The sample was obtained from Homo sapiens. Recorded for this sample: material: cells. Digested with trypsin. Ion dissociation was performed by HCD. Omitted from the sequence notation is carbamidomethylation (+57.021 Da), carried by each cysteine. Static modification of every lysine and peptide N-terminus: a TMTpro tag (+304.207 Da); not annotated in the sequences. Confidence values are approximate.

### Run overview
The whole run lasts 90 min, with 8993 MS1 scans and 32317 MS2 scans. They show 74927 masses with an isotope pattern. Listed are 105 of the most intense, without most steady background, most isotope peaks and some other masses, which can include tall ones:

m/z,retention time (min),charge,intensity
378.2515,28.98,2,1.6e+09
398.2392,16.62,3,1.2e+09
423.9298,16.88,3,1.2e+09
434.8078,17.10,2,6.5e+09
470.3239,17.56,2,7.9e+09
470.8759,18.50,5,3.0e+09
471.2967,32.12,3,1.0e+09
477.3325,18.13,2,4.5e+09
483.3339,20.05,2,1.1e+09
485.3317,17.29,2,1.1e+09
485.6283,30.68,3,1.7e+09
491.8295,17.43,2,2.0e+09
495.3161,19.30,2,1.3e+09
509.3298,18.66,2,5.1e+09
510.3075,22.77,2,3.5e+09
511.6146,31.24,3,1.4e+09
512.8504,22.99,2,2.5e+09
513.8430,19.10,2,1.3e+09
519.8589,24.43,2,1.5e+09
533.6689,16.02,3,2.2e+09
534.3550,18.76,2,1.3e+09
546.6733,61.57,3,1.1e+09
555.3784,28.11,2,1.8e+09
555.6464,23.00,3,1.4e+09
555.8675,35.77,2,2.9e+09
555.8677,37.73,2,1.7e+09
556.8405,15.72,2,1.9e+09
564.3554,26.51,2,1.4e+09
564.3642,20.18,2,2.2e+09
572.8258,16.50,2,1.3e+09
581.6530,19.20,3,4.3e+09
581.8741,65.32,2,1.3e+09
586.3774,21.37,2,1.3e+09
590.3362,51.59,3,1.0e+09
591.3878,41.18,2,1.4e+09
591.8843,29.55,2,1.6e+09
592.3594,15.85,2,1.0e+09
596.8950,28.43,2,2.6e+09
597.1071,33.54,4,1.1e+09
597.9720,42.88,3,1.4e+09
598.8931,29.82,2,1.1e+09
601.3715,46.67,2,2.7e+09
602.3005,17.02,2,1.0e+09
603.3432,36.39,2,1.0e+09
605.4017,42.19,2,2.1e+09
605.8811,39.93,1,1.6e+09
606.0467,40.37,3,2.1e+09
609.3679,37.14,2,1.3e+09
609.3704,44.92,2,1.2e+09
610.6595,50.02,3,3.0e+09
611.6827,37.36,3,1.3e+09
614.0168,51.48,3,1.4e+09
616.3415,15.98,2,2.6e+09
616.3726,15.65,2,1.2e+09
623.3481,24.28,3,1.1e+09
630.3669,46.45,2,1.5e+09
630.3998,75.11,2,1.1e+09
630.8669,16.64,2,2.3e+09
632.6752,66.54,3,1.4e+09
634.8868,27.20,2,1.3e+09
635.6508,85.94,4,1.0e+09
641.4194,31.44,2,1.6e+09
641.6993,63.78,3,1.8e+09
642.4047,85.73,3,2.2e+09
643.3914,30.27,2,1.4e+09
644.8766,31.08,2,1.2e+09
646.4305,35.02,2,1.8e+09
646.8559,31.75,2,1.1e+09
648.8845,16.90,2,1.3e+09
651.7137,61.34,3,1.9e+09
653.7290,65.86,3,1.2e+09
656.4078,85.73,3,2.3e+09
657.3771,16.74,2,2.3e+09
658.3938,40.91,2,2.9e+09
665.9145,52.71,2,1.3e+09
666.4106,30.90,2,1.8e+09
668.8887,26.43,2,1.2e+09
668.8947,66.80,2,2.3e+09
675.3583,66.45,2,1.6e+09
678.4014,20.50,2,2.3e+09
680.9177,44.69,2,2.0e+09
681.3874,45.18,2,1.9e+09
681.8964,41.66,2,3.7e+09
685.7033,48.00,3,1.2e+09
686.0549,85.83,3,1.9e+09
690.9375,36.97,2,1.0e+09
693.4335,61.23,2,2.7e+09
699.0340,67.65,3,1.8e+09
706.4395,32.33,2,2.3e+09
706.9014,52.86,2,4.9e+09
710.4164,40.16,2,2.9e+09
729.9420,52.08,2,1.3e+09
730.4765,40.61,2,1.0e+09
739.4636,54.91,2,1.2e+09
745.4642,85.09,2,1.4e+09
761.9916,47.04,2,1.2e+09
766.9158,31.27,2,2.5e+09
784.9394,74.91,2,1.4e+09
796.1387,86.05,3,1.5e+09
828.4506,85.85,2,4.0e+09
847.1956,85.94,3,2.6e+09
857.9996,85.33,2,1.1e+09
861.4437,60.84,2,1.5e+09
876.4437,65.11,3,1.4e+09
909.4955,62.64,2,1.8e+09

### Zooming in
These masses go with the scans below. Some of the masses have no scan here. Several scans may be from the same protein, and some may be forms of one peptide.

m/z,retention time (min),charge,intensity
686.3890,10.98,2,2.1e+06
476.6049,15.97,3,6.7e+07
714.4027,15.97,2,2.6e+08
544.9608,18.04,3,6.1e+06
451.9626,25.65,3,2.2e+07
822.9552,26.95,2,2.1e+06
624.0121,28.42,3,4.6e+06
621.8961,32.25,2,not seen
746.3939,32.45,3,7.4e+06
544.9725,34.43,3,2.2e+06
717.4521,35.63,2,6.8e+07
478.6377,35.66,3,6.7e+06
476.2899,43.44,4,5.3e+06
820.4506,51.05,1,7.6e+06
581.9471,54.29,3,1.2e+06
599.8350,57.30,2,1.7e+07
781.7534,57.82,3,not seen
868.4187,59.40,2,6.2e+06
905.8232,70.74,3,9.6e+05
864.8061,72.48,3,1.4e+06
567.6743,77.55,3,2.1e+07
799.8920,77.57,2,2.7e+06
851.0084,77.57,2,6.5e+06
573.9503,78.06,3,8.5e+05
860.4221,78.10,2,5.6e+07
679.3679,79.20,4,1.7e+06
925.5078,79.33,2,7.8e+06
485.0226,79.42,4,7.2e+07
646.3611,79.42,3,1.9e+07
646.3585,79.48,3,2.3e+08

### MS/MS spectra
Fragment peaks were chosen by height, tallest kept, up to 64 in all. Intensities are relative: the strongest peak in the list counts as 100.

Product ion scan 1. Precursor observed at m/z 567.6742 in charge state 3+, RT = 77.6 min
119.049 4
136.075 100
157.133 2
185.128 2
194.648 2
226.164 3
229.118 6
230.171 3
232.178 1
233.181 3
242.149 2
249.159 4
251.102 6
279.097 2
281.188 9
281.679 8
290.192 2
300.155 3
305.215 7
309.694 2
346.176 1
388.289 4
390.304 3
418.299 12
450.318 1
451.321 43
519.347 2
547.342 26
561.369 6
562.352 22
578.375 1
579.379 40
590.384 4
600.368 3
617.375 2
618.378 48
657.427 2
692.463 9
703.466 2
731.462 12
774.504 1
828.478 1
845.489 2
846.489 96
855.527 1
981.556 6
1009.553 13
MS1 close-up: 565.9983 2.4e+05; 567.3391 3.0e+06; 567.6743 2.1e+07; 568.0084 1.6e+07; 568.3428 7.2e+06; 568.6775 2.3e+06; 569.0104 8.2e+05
Peptide matches:
1) LEALDYLQK | almost certain
From: PHD finger protein 20-like protein 1 (PHF20L1, A8MW92)
Identified fragments: imm(Y) 136.075, b5 846.489, b3 618.378, y1 451.321, y2 579.379, b2 547.342, y2-NH3 562.352, b6 1009.553, b1 418.299, b4 731.462, y3 692.463, y2-NH3²⁺ 281.679, intact tag 305.215, internal DY-CO 251.102, y2-H2O 561.369, internal LD 229.118, a6 981.556, a3 590.384, a1 390.304, internal ALD 300.155, y1²⁺ 226.164, b3-H2O 600.368, internal DY 279.097, internal LQ 242.149, internal AL 185.128, a2 519.347, internal AL-CO 157.133, a4 703.466, y2²⁺ 290.192, y4 855.527, b5-H2O 828.478

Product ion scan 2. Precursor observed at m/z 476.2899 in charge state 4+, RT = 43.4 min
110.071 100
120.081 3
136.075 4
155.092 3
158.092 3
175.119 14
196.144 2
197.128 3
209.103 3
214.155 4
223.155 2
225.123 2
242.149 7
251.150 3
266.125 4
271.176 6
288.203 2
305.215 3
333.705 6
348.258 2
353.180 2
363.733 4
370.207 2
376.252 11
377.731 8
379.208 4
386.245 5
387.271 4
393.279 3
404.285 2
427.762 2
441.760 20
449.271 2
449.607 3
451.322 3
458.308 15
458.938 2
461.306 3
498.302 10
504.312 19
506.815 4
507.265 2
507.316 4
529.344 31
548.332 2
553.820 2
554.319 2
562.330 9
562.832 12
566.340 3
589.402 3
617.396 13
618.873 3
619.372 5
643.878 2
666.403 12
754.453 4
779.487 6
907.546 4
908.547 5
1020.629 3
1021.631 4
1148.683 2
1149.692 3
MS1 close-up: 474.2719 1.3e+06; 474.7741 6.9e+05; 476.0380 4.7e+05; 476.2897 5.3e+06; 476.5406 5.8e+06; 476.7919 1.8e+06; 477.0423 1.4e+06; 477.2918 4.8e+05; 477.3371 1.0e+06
Peptide matches:
1) AQLHQLQLHAAVLR | almost certain
From: V-type proton ATPase 116 kDa subunit a 3 (TCIRG1, Q13488)
Identified fragments: imm(H) 110.071, y5 529.344, b5²⁺ 441.760, b2 504.312, y4 458.308, y1 175.119, b3 617.396, y6 666.403, b7²⁺ M+1 562.832, b1 376.252, b6²⁺ 498.302, b7²⁺ 562.330, b4²⁺ 377.731, internal QL 242.149, y2-NH3 271.176, y7 779.487, y6²⁺ 333.705, internal HQ 266.125, b4 754.453, y9 M+1 1021.631, internal QLH 379.208, y8 907.546, y3 387.271, internal QL-CO 214.155, a3 589.402, y9 1020.629, intact tag 305.215, y1-NH3 158.092, y10-NH3²⁺ 566.340, y10 M+1 1149.692, b8²⁺ 618.873, internal HA 209.103, internal LH 251.150, internal LH-CO 223.155, b7-NH3²⁺ M+1 554.319, y2 288.203, internal QLQ 370.207, a1 348.258, b7-NH3²⁺ 553.820, y10 1148.683, internal QLHQ 507.265

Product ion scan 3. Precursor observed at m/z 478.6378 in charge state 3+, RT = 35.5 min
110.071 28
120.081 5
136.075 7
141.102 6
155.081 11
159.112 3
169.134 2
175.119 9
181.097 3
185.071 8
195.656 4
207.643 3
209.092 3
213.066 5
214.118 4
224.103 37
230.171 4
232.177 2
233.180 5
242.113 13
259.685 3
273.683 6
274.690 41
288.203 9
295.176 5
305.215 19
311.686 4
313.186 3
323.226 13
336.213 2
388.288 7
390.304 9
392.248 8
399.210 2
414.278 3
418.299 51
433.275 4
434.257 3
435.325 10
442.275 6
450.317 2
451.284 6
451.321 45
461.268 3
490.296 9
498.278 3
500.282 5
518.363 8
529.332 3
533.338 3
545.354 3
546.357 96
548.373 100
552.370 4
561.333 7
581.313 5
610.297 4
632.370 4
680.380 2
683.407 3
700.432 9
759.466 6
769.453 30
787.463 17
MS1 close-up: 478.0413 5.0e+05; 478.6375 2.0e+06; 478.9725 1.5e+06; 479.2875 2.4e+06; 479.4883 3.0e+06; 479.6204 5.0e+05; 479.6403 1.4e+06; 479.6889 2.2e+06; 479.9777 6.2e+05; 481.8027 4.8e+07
Peptide matches:
1) LQPGSVPK | almost certain
From: Calponin-2 (CNN2, Q99439)
Identified fragments: y2 548.373, b2 546.357, b1 418.299, y1 451.321, y2²⁺ 274.690, internal PGS-H2O 224.103, b5-H2O 769.453, intact tag 305.215, b5 787.463, internal PGS 242.113, internal PG 155.081, a1 390.304, b4 700.432, a2 518.363, a5 759.466, b2-NH3 529.332, b4-NH3 683.407

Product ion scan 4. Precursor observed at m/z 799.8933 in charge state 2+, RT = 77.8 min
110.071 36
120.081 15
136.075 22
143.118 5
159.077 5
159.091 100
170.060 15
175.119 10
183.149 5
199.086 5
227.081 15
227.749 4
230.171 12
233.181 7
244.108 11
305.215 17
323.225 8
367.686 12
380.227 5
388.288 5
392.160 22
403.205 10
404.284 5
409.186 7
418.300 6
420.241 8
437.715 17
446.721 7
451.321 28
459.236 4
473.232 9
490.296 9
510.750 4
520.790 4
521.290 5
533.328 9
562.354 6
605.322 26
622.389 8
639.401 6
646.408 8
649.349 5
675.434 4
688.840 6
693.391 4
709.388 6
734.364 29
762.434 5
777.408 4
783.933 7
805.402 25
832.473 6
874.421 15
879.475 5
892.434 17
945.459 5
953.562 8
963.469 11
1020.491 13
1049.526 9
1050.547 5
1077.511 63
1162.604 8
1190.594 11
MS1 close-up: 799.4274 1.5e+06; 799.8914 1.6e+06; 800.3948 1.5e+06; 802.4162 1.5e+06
Peptide matches:
1) GQDEASAGGIWGF | almost certain
From: Protein PRRC1 (PRRC1, Q96M27)
Identified fragments: imm(W) 159.091, b9 1077.511, b4 734.364, b3 605.322, b5 805.402, intact tag 305.215, b6 892.434, imm(F) 120.081, b6-H2O 874.421, b8 1020.491, b10 1190.594, b7 963.469, internal WG 244.108, b2 490.296, a10 1162.604, y3 409.186, internal AS 159.077, b7-H2O 945.459, a5 777.408

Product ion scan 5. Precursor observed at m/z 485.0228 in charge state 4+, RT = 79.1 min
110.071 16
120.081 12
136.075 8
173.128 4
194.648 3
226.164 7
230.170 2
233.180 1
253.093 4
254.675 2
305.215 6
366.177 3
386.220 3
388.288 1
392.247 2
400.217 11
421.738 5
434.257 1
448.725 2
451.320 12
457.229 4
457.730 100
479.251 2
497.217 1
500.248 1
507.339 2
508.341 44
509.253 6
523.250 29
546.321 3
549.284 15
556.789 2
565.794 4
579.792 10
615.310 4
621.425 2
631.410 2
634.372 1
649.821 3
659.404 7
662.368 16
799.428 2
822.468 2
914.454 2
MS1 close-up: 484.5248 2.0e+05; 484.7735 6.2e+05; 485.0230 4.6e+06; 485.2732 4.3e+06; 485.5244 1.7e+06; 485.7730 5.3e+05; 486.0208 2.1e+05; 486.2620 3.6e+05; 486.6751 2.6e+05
Peptide matches:
1) EDLHDMLASLGK | almost certain
From: Myosin regulatory light chain 12A (MYL12A, P19105) (or a close relative)
Identified fragments: b5²⁺ 457.730, y2 508.341, b6²⁺ 523.250, b3 662.368, imm(H) 110.071, b2 549.284, y1 451.320, b4²⁺ 400.217, b7²⁺ 579.792, y1²⁺ 226.164, intact tag 305.215, internal HD 253.093, b8²⁺ 615.310, b9-H2O²⁺ 649.821, internal DLH 366.177, y2²⁺ 254.675, b5 914.454, b5-H2O²⁺ 448.725, y3 621.425, b4 799.428, internal LHDM 497.217, a3 634.372, b1 434.257

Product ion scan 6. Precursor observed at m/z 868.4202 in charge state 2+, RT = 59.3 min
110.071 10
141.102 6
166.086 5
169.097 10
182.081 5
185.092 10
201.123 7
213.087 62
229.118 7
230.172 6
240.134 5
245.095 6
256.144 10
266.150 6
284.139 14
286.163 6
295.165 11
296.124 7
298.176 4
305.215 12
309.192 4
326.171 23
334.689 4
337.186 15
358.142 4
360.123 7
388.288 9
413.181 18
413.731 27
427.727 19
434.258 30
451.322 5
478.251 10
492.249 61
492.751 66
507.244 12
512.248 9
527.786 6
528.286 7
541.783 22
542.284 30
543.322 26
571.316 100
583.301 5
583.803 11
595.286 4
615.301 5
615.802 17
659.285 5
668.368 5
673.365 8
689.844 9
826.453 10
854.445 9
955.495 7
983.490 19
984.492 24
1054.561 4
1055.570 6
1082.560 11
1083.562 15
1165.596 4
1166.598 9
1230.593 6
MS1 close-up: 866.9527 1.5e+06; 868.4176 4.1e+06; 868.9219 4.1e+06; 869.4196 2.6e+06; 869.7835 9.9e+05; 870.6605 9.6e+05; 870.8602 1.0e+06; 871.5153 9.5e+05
Peptide matches:
1) EHPWEVM[Oxidation]PDLY | almost certain
From: Small ribosomal subunit protein uS2B (RPSA2, A0A8I5KQE6) (or a close relative)
Identified fragments: b2 571.316, b5²⁺ M+1 492.751, b5²⁺ 492.249, b1 434.258, a2 543.322, internal PDL 326.171, b6²⁺ 541.783, b5 983.490, internal PWE 413.181, intact tag 305.215, y4 507.244, y2 295.165, b6 1082.560, a4 826.453, imm(H) 110.071, b4 854.445, internal PWEV 512.248, a5 955.495, internal M[Oxidation]PD 360.123, b7²⁺ 615.301, y1 182.081, b3 668.368, internal PWEVM[Oxidation] 659.285, b7-CH4SO 1165.596, a6 1054.561

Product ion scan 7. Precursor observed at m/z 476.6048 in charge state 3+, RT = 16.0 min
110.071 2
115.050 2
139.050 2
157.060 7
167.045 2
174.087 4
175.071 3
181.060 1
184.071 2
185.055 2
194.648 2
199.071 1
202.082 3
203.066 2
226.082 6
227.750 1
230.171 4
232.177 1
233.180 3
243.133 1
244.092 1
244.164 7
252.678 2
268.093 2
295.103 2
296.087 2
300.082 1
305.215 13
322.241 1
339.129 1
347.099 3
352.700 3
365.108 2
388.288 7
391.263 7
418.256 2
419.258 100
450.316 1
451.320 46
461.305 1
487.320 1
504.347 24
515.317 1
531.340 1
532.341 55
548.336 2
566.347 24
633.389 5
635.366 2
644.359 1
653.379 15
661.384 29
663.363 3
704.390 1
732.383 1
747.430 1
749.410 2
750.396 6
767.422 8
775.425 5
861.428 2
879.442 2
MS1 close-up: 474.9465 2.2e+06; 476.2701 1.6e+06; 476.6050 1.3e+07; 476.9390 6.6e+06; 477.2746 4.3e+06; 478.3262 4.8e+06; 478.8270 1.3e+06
Peptide matches:
1) NIENSDK | almost certain
From: BAG family molecular chaperone regulator 2 (BAG2, O95816)
Identified fragments: b1 419.258, b2 532.341, y1 451.320, b3 661.384, a2 504.347, y2 566.347, y3 653.379, intact tag 305.215, y4 767.422, a1 391.263, y4-NH3 750.396, internal EN-H2O 226.082, a3 633.389, b4 775.425, internal NS-CO 174.087, internal NS 202.082, internal SD-CO 175.071, internal SD 203.066, y4-H2O 749.410, internal SD-H2O 185.055, y3-H2O 635.366, y5-NH3 879.442, internal NS-H2O 184.071, y2-H2O 548.336, b2-NH3 515.317, internal EN 244.092, internal IE 243.133, a4 747.430, b3-NH3 644.359

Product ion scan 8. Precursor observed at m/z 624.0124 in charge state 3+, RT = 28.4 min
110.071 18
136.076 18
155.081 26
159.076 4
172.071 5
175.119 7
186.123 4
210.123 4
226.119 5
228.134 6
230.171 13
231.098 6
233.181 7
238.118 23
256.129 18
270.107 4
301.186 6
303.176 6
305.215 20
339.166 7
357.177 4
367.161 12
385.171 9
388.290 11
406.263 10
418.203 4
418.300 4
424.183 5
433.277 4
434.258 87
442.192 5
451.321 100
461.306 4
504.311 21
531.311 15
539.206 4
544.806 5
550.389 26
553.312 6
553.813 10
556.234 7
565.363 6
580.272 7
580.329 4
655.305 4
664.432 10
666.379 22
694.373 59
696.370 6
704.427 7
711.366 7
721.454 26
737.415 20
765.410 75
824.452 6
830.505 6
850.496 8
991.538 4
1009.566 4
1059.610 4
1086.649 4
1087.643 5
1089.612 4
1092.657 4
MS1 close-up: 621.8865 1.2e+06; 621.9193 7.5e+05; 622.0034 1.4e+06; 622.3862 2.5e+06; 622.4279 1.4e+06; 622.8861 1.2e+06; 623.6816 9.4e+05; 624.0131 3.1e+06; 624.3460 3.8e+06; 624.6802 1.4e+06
Peptide matches:
1) EPYAPGTEGNVK | almost certain
From: Zinc finger and BTB domain-containing protein 11 (ZBTB11, O95625)
Identified fragments: y1 451.321, b1 434.258, b4 765.410, b3 694.373, y2 550.389, y4 721.454, internal PG 155.081, internal PGT-H2O 238.118, a3 666.379, a4 737.415, intact tag 305.215, imm(Y) 136.076, internal PGT 256.129, b2 531.311, a1 406.263, y3 664.432, internal PGTE 385.171, y5 850.496, internal PGTEGN 556.234, y4-NH3 704.427, y8²⁺ 553.312, internal TE 231.098, internal PGTEG 442.192, internal GN 172.071, internal APG 226.119, y7-NH3 991.538, internal GT 159.076

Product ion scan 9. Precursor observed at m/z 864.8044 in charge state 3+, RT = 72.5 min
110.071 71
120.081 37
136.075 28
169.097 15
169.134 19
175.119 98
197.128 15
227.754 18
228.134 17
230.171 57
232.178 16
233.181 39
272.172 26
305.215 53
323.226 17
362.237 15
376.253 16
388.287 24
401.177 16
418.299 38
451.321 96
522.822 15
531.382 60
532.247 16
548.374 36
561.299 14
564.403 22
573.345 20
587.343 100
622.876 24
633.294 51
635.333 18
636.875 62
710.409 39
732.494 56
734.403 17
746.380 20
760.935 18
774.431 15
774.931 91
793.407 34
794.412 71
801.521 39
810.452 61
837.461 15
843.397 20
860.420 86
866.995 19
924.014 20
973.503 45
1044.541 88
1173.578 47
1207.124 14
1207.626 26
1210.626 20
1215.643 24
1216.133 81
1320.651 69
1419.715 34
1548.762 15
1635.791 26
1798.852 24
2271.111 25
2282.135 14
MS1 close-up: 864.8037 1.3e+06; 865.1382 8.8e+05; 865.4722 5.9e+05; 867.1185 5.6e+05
Peptide matches:
1) GKYSEVFEAINITNNER | almost certain
From: Casein kinase II subunit alpha' (CSNK2A2, P19784)
Identified fragments: b5²⁺ 587.343, y1 175.119, b8²⁺ 774.931, y9 1044.541, y7 860.420, y11 1320.651, b6²⁺ 636.875, b9²⁺ 810.452, intact tag 305.215, y5 633.294, y10 1173.578, y8 973.503, b7²⁺ 710.409, imm(F) 120.081, y12 1419.715, imm(Y) 136.075, y14 1635.791, y15 1798.852, y7-NH3 843.397, y6 746.380, b11²⁺ 924.014, b10²⁺ 866.995, internal IN 228.134, y3-NH3 401.177, y4 532.247, y13 1548.762, b4²⁺ 522.822, b1 362.237

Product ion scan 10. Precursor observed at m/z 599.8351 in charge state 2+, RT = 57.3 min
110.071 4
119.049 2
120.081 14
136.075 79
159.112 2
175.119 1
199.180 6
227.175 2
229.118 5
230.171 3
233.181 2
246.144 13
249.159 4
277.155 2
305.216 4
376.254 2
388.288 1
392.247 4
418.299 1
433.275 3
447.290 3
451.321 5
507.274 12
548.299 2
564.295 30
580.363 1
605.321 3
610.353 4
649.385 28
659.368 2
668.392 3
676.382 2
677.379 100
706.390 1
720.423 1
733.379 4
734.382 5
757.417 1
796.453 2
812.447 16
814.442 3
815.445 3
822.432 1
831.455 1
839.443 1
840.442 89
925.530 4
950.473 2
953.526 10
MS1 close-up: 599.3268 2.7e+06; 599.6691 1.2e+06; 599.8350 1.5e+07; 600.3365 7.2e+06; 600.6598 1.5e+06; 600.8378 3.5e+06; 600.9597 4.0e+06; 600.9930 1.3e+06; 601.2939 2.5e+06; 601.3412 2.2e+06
Peptide matches:
1) SDGIYIIN | almost certain
From: Small ribosomal subunit protein uS2B (RPSA2, A0A8I5KQE6) (or a close relative)
Identified fragments: b4 677.379, b5 840.442, imm(Y) 136.075, b3 564.295, a4 649.385, a5 812.447, y2 246.144, b2 507.274, b6 953.526, internal II-CO 199.180, y2-NH3 229.118, internal IY-CO 249.159, intact tag 305.216, b1 392.247, a6 925.530, internal II 227.175, internal IY 277.155, b4-H2O 659.368, b5-H2O 822.432

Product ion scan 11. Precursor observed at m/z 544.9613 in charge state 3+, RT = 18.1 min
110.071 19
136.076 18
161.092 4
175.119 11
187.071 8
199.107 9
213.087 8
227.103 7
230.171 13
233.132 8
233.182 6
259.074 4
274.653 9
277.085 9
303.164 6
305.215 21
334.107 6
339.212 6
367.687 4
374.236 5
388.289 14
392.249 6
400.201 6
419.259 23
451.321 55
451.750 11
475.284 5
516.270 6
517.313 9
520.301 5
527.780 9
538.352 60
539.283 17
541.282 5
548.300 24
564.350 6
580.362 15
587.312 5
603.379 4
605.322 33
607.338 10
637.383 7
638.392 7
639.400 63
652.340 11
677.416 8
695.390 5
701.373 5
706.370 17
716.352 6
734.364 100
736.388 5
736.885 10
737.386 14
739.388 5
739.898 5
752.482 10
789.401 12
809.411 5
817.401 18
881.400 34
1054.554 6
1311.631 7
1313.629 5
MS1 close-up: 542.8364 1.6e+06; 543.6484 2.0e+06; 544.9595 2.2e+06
Peptide matches:
1) NEGEM[Oxidation]ITSK | almost certain
From: 5'-3' exoribonuclease 1 (XRN1, Q8IZH2)
Identified fragments: b4 734.364, y3 639.400, y2 538.352, y1 451.321, b5 881.400, b3 605.322, b2 548.300, b1 419.259, intact tag 305.215, b5-CH4SO 817.401, parent-NH3³⁺ 539.283, a4 706.370, y4 752.482, internal EM[Oxidation] 277.085, internal EG 187.071, internal GEM[Oxidation] 334.107, b4-H2O 716.352, a2 520.301, b3-H2O 587.312, internal EM[Oxidation]-H2O 259.074

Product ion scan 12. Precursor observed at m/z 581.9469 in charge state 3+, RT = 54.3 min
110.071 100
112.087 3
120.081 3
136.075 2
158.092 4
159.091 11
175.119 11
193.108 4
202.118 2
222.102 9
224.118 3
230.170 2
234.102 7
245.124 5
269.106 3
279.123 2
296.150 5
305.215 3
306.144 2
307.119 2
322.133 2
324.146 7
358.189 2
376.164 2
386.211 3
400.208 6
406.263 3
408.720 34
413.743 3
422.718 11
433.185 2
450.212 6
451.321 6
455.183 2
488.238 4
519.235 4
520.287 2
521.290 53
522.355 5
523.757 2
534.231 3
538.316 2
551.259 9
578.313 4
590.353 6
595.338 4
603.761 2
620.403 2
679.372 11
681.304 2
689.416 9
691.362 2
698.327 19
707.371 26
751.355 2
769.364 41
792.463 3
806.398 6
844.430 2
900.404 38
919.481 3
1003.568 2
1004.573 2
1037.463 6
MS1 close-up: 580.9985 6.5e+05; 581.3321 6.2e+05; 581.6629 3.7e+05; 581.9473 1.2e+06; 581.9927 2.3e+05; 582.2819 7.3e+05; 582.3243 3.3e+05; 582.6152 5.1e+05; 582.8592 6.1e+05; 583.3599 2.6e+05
Peptide matches:
1) TDWHMAFTGMSR | almost certain
From: Protein PRRC1 (PRRC1, Q96M27)
Identified fragments: imm(H) 110.071, b2 521.290, y7 769.364, y8 900.404, b3 707.371, y6 698.327, imm(W) 159.091, a3 679.372, y1 175.119, b4²⁺ 422.718, y5 551.259, internal WH 324.146, y4 450.212, y9 1037.463, y2-NH3 245.124, internal WH-CO 296.150, y1-NH3 158.092, y9²⁺ 519.235, b5²⁺ 488.238, imm(F) 120.081, internal HM 269.106, intact tag 305.215, b1 406.263, y5-NH3 534.231, imm(R-NH3) 112.087, internal WHM 455.183, y10-NH3²⁺ 603.761, y3-NH3 376.164, y7-H2O 751.355, y6-NH3 681.304, y4-NH3 433.185, b4 844.430, b6²⁺ 523.757, internal FTG 306.144

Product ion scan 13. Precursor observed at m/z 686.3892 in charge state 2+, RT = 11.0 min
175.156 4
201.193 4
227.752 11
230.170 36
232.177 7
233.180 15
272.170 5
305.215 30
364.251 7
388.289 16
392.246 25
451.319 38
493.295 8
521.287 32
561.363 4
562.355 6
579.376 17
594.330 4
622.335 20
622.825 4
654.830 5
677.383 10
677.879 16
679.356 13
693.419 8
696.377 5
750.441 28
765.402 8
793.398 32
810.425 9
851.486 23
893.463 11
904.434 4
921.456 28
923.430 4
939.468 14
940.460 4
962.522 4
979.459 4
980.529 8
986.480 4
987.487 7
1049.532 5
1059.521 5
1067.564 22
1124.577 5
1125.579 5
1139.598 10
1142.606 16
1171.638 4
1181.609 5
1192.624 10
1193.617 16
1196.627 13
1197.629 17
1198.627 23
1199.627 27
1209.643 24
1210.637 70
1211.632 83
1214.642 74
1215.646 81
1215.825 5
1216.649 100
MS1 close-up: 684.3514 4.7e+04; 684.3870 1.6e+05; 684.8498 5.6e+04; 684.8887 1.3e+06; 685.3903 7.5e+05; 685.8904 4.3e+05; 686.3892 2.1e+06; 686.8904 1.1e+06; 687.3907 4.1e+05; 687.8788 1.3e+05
Peptide matches:
1) SETGNQK | almost certain
From: 5'-3' exoribonuclease 1 (XRN1, Q8IZH2)
Identified fragments: y1 451.319, b5 793.398, b2 521.287, intact tag 305.215, y4 750.441, b6 921.456, b1 392.246, y5 851.486, b3 622.335, y2 579.376, parent-NH3²⁺ 677.879, b4 679.356, a6 893.463, parent-H2O²⁺ 677.383, a2 493.295, y6 980.529, a5 765.402, y3 693.419, a1 364.251, y2-NH3 562.355, y6-H2O 962.522, y2-H2O 561.363, b6-NH3 904.434

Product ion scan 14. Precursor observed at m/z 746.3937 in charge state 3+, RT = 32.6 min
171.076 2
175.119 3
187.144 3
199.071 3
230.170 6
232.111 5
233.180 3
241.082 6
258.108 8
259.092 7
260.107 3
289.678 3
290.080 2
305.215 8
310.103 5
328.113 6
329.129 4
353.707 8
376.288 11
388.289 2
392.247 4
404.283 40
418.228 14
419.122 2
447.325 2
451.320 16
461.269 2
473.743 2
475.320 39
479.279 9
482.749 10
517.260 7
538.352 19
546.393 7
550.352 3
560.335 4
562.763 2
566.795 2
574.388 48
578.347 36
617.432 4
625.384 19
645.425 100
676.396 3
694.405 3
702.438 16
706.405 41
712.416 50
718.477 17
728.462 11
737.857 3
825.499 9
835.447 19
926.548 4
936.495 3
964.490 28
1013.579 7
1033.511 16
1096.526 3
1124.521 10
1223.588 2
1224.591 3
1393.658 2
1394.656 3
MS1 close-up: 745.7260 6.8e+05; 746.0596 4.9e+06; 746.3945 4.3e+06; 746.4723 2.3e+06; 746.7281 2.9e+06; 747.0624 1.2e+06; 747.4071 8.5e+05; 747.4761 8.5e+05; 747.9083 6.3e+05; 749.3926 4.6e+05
Peptide matches:
1) SSVQEECVSTISSSK picked at isotope +1 | almost certain
From: tRNA methyltransferase 10 homolog C (TRMT10C, Q7L0Y3)
Identified fragments: y4 712.416, b4 706.405, b3 578.347, b6 964.490, b5 835.447, y3 625.384, y2 538.352, y1 451.320, b7 1124.521, y5 825.499, b2 479.279, intact tag 305.215, y7 1013.579, b1 392.247, y6 926.548, b3-H2O 560.335, a3 550.352, b10-H2O M+1 1394.656, b8 M+1 1224.591, y4-H2O 694.405, a6 936.495, a7 1096.526, internal EEC 419.122, b8 1223.588, b10-H2O 1393.658, b2-H2O 461.269

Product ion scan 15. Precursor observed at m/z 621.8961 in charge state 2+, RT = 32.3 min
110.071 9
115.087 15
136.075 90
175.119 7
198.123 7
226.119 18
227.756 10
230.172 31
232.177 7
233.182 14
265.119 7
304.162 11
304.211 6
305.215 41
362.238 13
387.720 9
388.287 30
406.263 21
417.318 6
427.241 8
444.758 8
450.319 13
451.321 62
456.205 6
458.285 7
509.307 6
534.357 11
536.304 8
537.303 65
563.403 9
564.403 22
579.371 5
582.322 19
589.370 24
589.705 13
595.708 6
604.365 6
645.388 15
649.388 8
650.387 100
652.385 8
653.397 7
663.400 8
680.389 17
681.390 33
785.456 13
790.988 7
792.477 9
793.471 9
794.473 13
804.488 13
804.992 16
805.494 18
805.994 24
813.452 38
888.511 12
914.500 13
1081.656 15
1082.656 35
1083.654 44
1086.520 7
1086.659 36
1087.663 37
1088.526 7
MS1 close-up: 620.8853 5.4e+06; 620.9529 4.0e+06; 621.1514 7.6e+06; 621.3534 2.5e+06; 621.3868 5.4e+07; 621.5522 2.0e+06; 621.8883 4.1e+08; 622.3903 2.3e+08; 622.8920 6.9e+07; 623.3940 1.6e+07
Peptide matches: no reliable match

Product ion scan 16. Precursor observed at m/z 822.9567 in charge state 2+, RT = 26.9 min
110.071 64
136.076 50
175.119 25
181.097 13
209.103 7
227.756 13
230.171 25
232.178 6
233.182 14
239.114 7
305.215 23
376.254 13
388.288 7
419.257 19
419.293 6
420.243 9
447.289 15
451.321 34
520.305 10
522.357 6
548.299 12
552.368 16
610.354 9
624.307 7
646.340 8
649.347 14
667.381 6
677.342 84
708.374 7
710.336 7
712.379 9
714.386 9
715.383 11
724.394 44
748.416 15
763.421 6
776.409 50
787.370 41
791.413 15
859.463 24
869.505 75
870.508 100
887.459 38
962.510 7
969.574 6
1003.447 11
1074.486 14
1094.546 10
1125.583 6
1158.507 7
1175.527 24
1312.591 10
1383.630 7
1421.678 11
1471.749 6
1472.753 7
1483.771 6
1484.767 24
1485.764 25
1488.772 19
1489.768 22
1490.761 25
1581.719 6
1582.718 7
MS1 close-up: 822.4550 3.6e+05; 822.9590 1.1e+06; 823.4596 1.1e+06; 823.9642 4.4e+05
Peptide matches:
1) NEEVPGYTK | almost certain
From: 5'-3' exoribonuclease 1 (XRN1, Q8IZH2)
Identified fragments: b3 677.342, y5 869.505, b4 776.409, imm(Y) 136.076, y1 451.321, intact tag 305.215, b1 419.257, y2 552.368, a4 748.416, a3 649.347, b2 548.299, a2 520.305

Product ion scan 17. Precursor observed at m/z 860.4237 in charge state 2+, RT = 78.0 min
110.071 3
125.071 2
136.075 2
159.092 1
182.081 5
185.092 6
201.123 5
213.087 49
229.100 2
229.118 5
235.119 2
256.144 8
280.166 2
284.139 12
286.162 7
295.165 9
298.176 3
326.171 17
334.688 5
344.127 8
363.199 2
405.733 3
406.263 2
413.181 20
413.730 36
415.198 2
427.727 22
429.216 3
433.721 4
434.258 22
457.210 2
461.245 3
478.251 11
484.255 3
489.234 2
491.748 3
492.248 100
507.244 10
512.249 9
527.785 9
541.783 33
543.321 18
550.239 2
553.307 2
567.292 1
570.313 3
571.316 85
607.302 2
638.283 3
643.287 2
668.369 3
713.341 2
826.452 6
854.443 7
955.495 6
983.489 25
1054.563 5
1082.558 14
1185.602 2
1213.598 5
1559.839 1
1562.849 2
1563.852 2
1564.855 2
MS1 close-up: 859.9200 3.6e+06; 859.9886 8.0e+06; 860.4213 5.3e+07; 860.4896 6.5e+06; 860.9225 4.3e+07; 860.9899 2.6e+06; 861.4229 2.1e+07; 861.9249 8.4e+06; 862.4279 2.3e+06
Relative to scan 6, this peptide measures about 15.99 Da lighter. Shared peaks include that scan's b4, b5, b5²⁺, b6, b6²⁺, y1, y2 and y4. Shifted by that mass, divided by the ion's charge: that scan's b7²⁺ to 607.302.
Peptide matches:
1) EHPWEVMPDLY | almost certain
From: Small ribosomal subunit protein uS2B (RPSA2, A0A8I5KQE6) (or a close relative)
Identified fragments: b5²⁺ 492.248, b2 571.316, internal PD 213.087, b6²⁺ 541.783, b5 983.489, b1 434.258, internal PWE 413.181, a2 543.321, internal PDL 326.171, b6 1082.558, internal PW 284.139, y4 507.244, internal PWEV 512.249, y2 295.165, internal PW-CO 256.144, internal MPD 344.127, b4 854.443, a5 955.495, internal PD-CO 185.092, a4 826.452, b7 1213.598, internal EV-CO 201.123, a6 1054.563, internal EV 229.118, y1 182.081, b3 668.369, y5 638.283, imm(H) 110.071, b7²⁺ 607.302, a1 406.263, a7 1185.602, internal PWEVM 643.287, internal EVMP 457.210, y4-H2O 489.234, internal HP 235.119, imm(Y) 136.075, internal HPWE 550.239, b9²⁺ 713.341, internal WEV 415.198, internal MP 229.100, b2-H2O 553.307, imm(W) 159.092

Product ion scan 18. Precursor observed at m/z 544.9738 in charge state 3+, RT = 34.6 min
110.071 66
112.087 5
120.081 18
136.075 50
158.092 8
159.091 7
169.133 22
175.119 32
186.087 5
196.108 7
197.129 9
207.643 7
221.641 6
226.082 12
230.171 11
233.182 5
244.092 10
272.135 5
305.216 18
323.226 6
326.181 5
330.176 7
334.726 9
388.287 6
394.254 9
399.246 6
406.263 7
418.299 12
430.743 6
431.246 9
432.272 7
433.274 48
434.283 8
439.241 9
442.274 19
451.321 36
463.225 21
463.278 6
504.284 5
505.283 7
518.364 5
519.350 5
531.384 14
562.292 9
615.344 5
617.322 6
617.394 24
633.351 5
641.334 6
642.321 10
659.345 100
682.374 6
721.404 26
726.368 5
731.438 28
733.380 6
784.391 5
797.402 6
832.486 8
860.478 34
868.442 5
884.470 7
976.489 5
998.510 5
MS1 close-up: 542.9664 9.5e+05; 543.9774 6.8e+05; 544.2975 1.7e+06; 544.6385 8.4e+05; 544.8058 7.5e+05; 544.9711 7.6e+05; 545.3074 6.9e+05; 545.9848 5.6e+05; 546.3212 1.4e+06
Peptide matches:
1) QIANEIPVSSNR picked at isotope +1 | almost certain
From: 5'-3' exoribonuclease 1 (XRN1, Q8IZH2)
Identified fragments: y6 659.345, b1 433.274, b5 860.478, y1 175.119, b4 731.438, b3 617.394, y4 463.225, intact tag 305.216, y6-NH3 642.321, y5 562.292, a5 832.486, y1-NH3 158.092, y6²⁺ 330.176, y6-H2O 641.334, a2 518.364, y2-NH3 272.135, imm(R-NH3) 112.087

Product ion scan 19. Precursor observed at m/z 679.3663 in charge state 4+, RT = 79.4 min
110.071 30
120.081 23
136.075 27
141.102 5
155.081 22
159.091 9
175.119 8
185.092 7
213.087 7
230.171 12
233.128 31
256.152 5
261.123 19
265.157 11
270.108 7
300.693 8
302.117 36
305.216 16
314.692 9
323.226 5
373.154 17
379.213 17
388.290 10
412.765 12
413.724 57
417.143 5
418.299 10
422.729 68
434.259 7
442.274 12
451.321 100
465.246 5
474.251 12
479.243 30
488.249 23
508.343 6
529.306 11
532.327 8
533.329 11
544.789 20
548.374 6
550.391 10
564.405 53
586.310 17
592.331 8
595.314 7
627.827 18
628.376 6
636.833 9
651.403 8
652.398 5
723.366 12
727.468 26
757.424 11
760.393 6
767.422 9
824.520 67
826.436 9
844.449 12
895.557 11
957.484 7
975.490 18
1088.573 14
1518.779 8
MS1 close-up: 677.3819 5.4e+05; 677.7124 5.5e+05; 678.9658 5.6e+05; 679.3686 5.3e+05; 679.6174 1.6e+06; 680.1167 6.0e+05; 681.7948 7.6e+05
Peptide matches:
1) HSVESMITTLDPGM[Oxidation]APYIK | almost certain
From: Protein PRRC1 (PRRC1, Q96M27)
Identified fragments: y1 451.321, b5²⁺ 422.729, y4 824.520, b5-H2O²⁺ 413.724, y2 564.405, internal PGM[Oxidation] 302.117, internal PY-CO 233.128, b6-H2O²⁺ 479.243, imm(H) 110.071, imm(Y) 136.075, y3 727.468, b6²⁺ 488.249, internal PG 155.081, b7²⁺ 544.789, internal PY 261.123, b6 975.490, b8-H2O²⁺ 586.310, internal PGM[Oxidation]A 373.154, b4²⁺ 379.213, intact tag 305.216, b7 1088.573, y4²⁺ 412.765, b5 844.449, b1 442.274, b2 529.306, b2²⁺ 265.157, y5 895.557, b4 757.424, b9-H2O²⁺ 636.833, b3²⁺ 314.692, b5-H2O 826.436, b11 1518.779, b8²⁺ 595.314, internal DP 213.087, b6-H2O 957.484, internal DPG 270.108, internal DP-CO 185.092, b3 628.376, b2-H2O²⁺ 256.152, internal DPGM[Oxidation] 417.143

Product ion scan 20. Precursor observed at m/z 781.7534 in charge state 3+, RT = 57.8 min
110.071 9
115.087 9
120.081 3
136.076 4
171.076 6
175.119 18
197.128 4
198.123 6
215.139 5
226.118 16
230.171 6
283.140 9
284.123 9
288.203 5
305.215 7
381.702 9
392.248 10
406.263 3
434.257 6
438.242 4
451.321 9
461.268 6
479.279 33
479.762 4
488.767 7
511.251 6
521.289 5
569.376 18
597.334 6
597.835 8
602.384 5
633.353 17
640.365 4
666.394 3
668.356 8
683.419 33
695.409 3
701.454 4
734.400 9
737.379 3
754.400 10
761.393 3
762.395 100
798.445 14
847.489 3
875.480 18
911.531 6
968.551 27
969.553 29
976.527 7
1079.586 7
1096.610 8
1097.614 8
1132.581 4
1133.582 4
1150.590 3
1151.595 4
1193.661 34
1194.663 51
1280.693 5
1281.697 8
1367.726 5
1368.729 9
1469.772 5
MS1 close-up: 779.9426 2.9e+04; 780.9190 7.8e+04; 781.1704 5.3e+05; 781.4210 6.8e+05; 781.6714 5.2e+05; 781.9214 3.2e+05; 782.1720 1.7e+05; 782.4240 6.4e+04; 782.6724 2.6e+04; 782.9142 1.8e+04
Peptide matches:
1) SSPGEITSSPQGLDNPALLR | almost certain
From: Protein DDI1 homolog 2 (DDI2, Q5TDH0)
Identified fragments: b5 762.395, y11 1193.661, y6 683.419, b2 479.279, y9 M+1 969.553, y9 968.551, b6 875.480, y1 175.119, y5 569.376, b4 633.353, internal PQ 226.118, y7 798.445, b1 392.248, a5 734.400, internal PGE 284.123, internal PQG 283.140, y10 M+1 1097.614, y12 M+1 1281.697, y11²⁺ M+1 597.835, y10 1096.610, y10-NH3 1079.586, intact tag 305.215, b7 976.527, y8 911.531, b2-H2O 461.268, y11²⁺ 597.334, internal PQGLD 511.251, internal PQ-CO 198.123, y12 1280.693, y2 288.203, internal IT 215.139, y13 1367.726, b9-H2O M+1 1133.582, b9-H2O 1132.581, b9 M+1 1151.595, internal IT-H2O 197.128, y6-NH3 666.394, b9 1150.590, a6 847.489

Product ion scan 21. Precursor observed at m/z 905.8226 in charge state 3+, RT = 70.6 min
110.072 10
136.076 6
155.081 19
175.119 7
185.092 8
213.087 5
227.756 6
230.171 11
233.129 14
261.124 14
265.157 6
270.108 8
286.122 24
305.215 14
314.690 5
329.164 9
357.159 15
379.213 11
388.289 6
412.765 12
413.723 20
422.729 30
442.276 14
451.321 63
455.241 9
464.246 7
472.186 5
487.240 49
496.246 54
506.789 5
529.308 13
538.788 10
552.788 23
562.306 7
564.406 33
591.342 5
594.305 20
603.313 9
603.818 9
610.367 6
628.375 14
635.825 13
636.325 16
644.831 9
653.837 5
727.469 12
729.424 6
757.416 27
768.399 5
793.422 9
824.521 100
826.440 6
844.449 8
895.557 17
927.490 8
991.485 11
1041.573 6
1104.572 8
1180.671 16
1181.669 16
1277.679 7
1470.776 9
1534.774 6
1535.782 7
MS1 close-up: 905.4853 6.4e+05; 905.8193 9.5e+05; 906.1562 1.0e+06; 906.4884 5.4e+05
Peptide matches:
1) HSVESM[Oxidation]ITTLDPGMAPYIK picked at isotope +1 | almost certain
From: Protein PRRC1 (PRRC1, Q96M27)
Identified fragments: y4 824.521, y1 451.321, b6²⁺ 496.246, b6-H2O²⁺ 487.240, y2 564.406, b5²⁺ 422.729, b4 757.416, internal PGM 286.122, b7²⁺ 552.788, b5-H2O²⁺ 413.723, b8-H2O²⁺ 594.305, internal PG 155.081, y5 895.557, y8 M+1 1181.669, y8 1180.671, internal PGMA 357.159, internal PY 261.124, b3 628.375, b1 442.276, internal PY-CO 233.129, intact tag 305.215, b2 529.308, y3 727.469, y4²⁺ 412.765, b6 991.485, b4²⁺ 379.213, imm(H) 110.072, b8²⁺ M+1 603.818, b9-H2O²⁺ 644.831, b11-CH4SO 1470.776, b8²⁺ 603.313, b7 1104.572, internal DPG 270.108, b5 844.449, y14-NH3²⁺ 927.490, internal DP-CO 185.092, y9-H2O 1277.679, b11 M+1 1535.782, imm(Y) 136.076, a4 729.424, b3-H2O 610.367, b2²⁺ 265.157, b11 1534.774, b5-H2O 826.440, b3²⁺ 314.690, b9²⁺ 653.837, internal DP 213.087

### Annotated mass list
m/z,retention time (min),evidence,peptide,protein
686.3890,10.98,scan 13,SETGNQK,XRN1
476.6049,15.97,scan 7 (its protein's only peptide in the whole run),NIENSDK,BAG2 (rests on one peptide)
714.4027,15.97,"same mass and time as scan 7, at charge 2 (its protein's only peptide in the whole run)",NIENSDK,BAG2 (rests on one peptide)
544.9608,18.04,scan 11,NEGEM[Oxidation]ITSK,XRN1
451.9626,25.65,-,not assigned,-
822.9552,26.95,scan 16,NEEVPGYTK,XRN1
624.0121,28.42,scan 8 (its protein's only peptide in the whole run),EPYAPGTEGNVK,ZBTB11 (rests on one peptide)
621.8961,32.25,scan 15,not assigned,-
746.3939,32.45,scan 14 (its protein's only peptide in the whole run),SSVQEECVSTISSSK picked at isotope +1,TRMT10C (rests on one peptide)
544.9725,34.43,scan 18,QIANEIPVSSNR picked at isotope +1,XRN1
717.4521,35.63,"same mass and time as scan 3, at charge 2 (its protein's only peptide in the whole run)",LQPGSVPK,CNN2 (rests on one peptide)
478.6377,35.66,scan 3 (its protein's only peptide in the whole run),LQPGSVPK,CNN2 (rests on one peptide)
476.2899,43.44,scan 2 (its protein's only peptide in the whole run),AQLHQLQLHAAVLR,TCIRG1 (rests on one peptide)
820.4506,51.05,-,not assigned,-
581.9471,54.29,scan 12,TDWHMAFTGMSR,PRRC1
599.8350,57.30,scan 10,SDGIYIIN,RPSA2 (or a close relative)
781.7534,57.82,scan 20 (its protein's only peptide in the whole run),SSPGEITSSPQGLDNPALLR,DDI2 (rests on one peptide)
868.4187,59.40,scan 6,EHPWEVM[Oxidation]PDLY,RPSA2 (or a close relative)
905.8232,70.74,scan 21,HSVESM[Oxidation]ITTLDPGMAPYIK picked at isotope +1,PRRC1
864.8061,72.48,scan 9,GKYSEVFEAINITNNER,CSNK2A2
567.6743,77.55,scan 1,LEALDYLQK,PHF20L1
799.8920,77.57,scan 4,GQDEASAGGIWGF,PRRC1
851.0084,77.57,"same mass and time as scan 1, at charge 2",LEALDYLQK,PHF20L1
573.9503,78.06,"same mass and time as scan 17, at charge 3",EHPWEVMPDLY,RPSA2 (or a close relative)
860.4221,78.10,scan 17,EHPWEVMPDLY,RPSA2 (or a close relative)
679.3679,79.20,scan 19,HSVESMITTLDPGM[Oxidation]APYIK,PRRC1
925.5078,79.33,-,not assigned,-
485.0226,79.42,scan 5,EDLHDMLASLGK,MYL12A (or a close relative)
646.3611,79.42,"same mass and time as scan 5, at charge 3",EDLHDMLASLGK,MYL12A (or a close relative)
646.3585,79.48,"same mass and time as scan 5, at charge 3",EDLHDMLASLGK,MYL12A (or a close relative)

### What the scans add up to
- Scans 4, 12, 19 and 21: 3 peptides of Protein PRRC1 (PRRC1, Q96M27). These scans cover residues 204-216, 235-253 and 410-421 of its 445 residues.
- Scans 6, 10 and 17: 2 peptides of Small ribosomal subunit protein uS2B (RPSA2, A0A8I5KQE6). These scans cover residues 43-50 and 192-202 of its 295 residues. Each could also come from a close relative.
- Scans 11, 13, 16 and 18: 4 peptides of 5'-3' exoribonuclease 1 (XRN1, Q8IZH2). These scans cover residues 405-413, 963-971, 1178-1184 and 1379-1390 of its 1706 residues.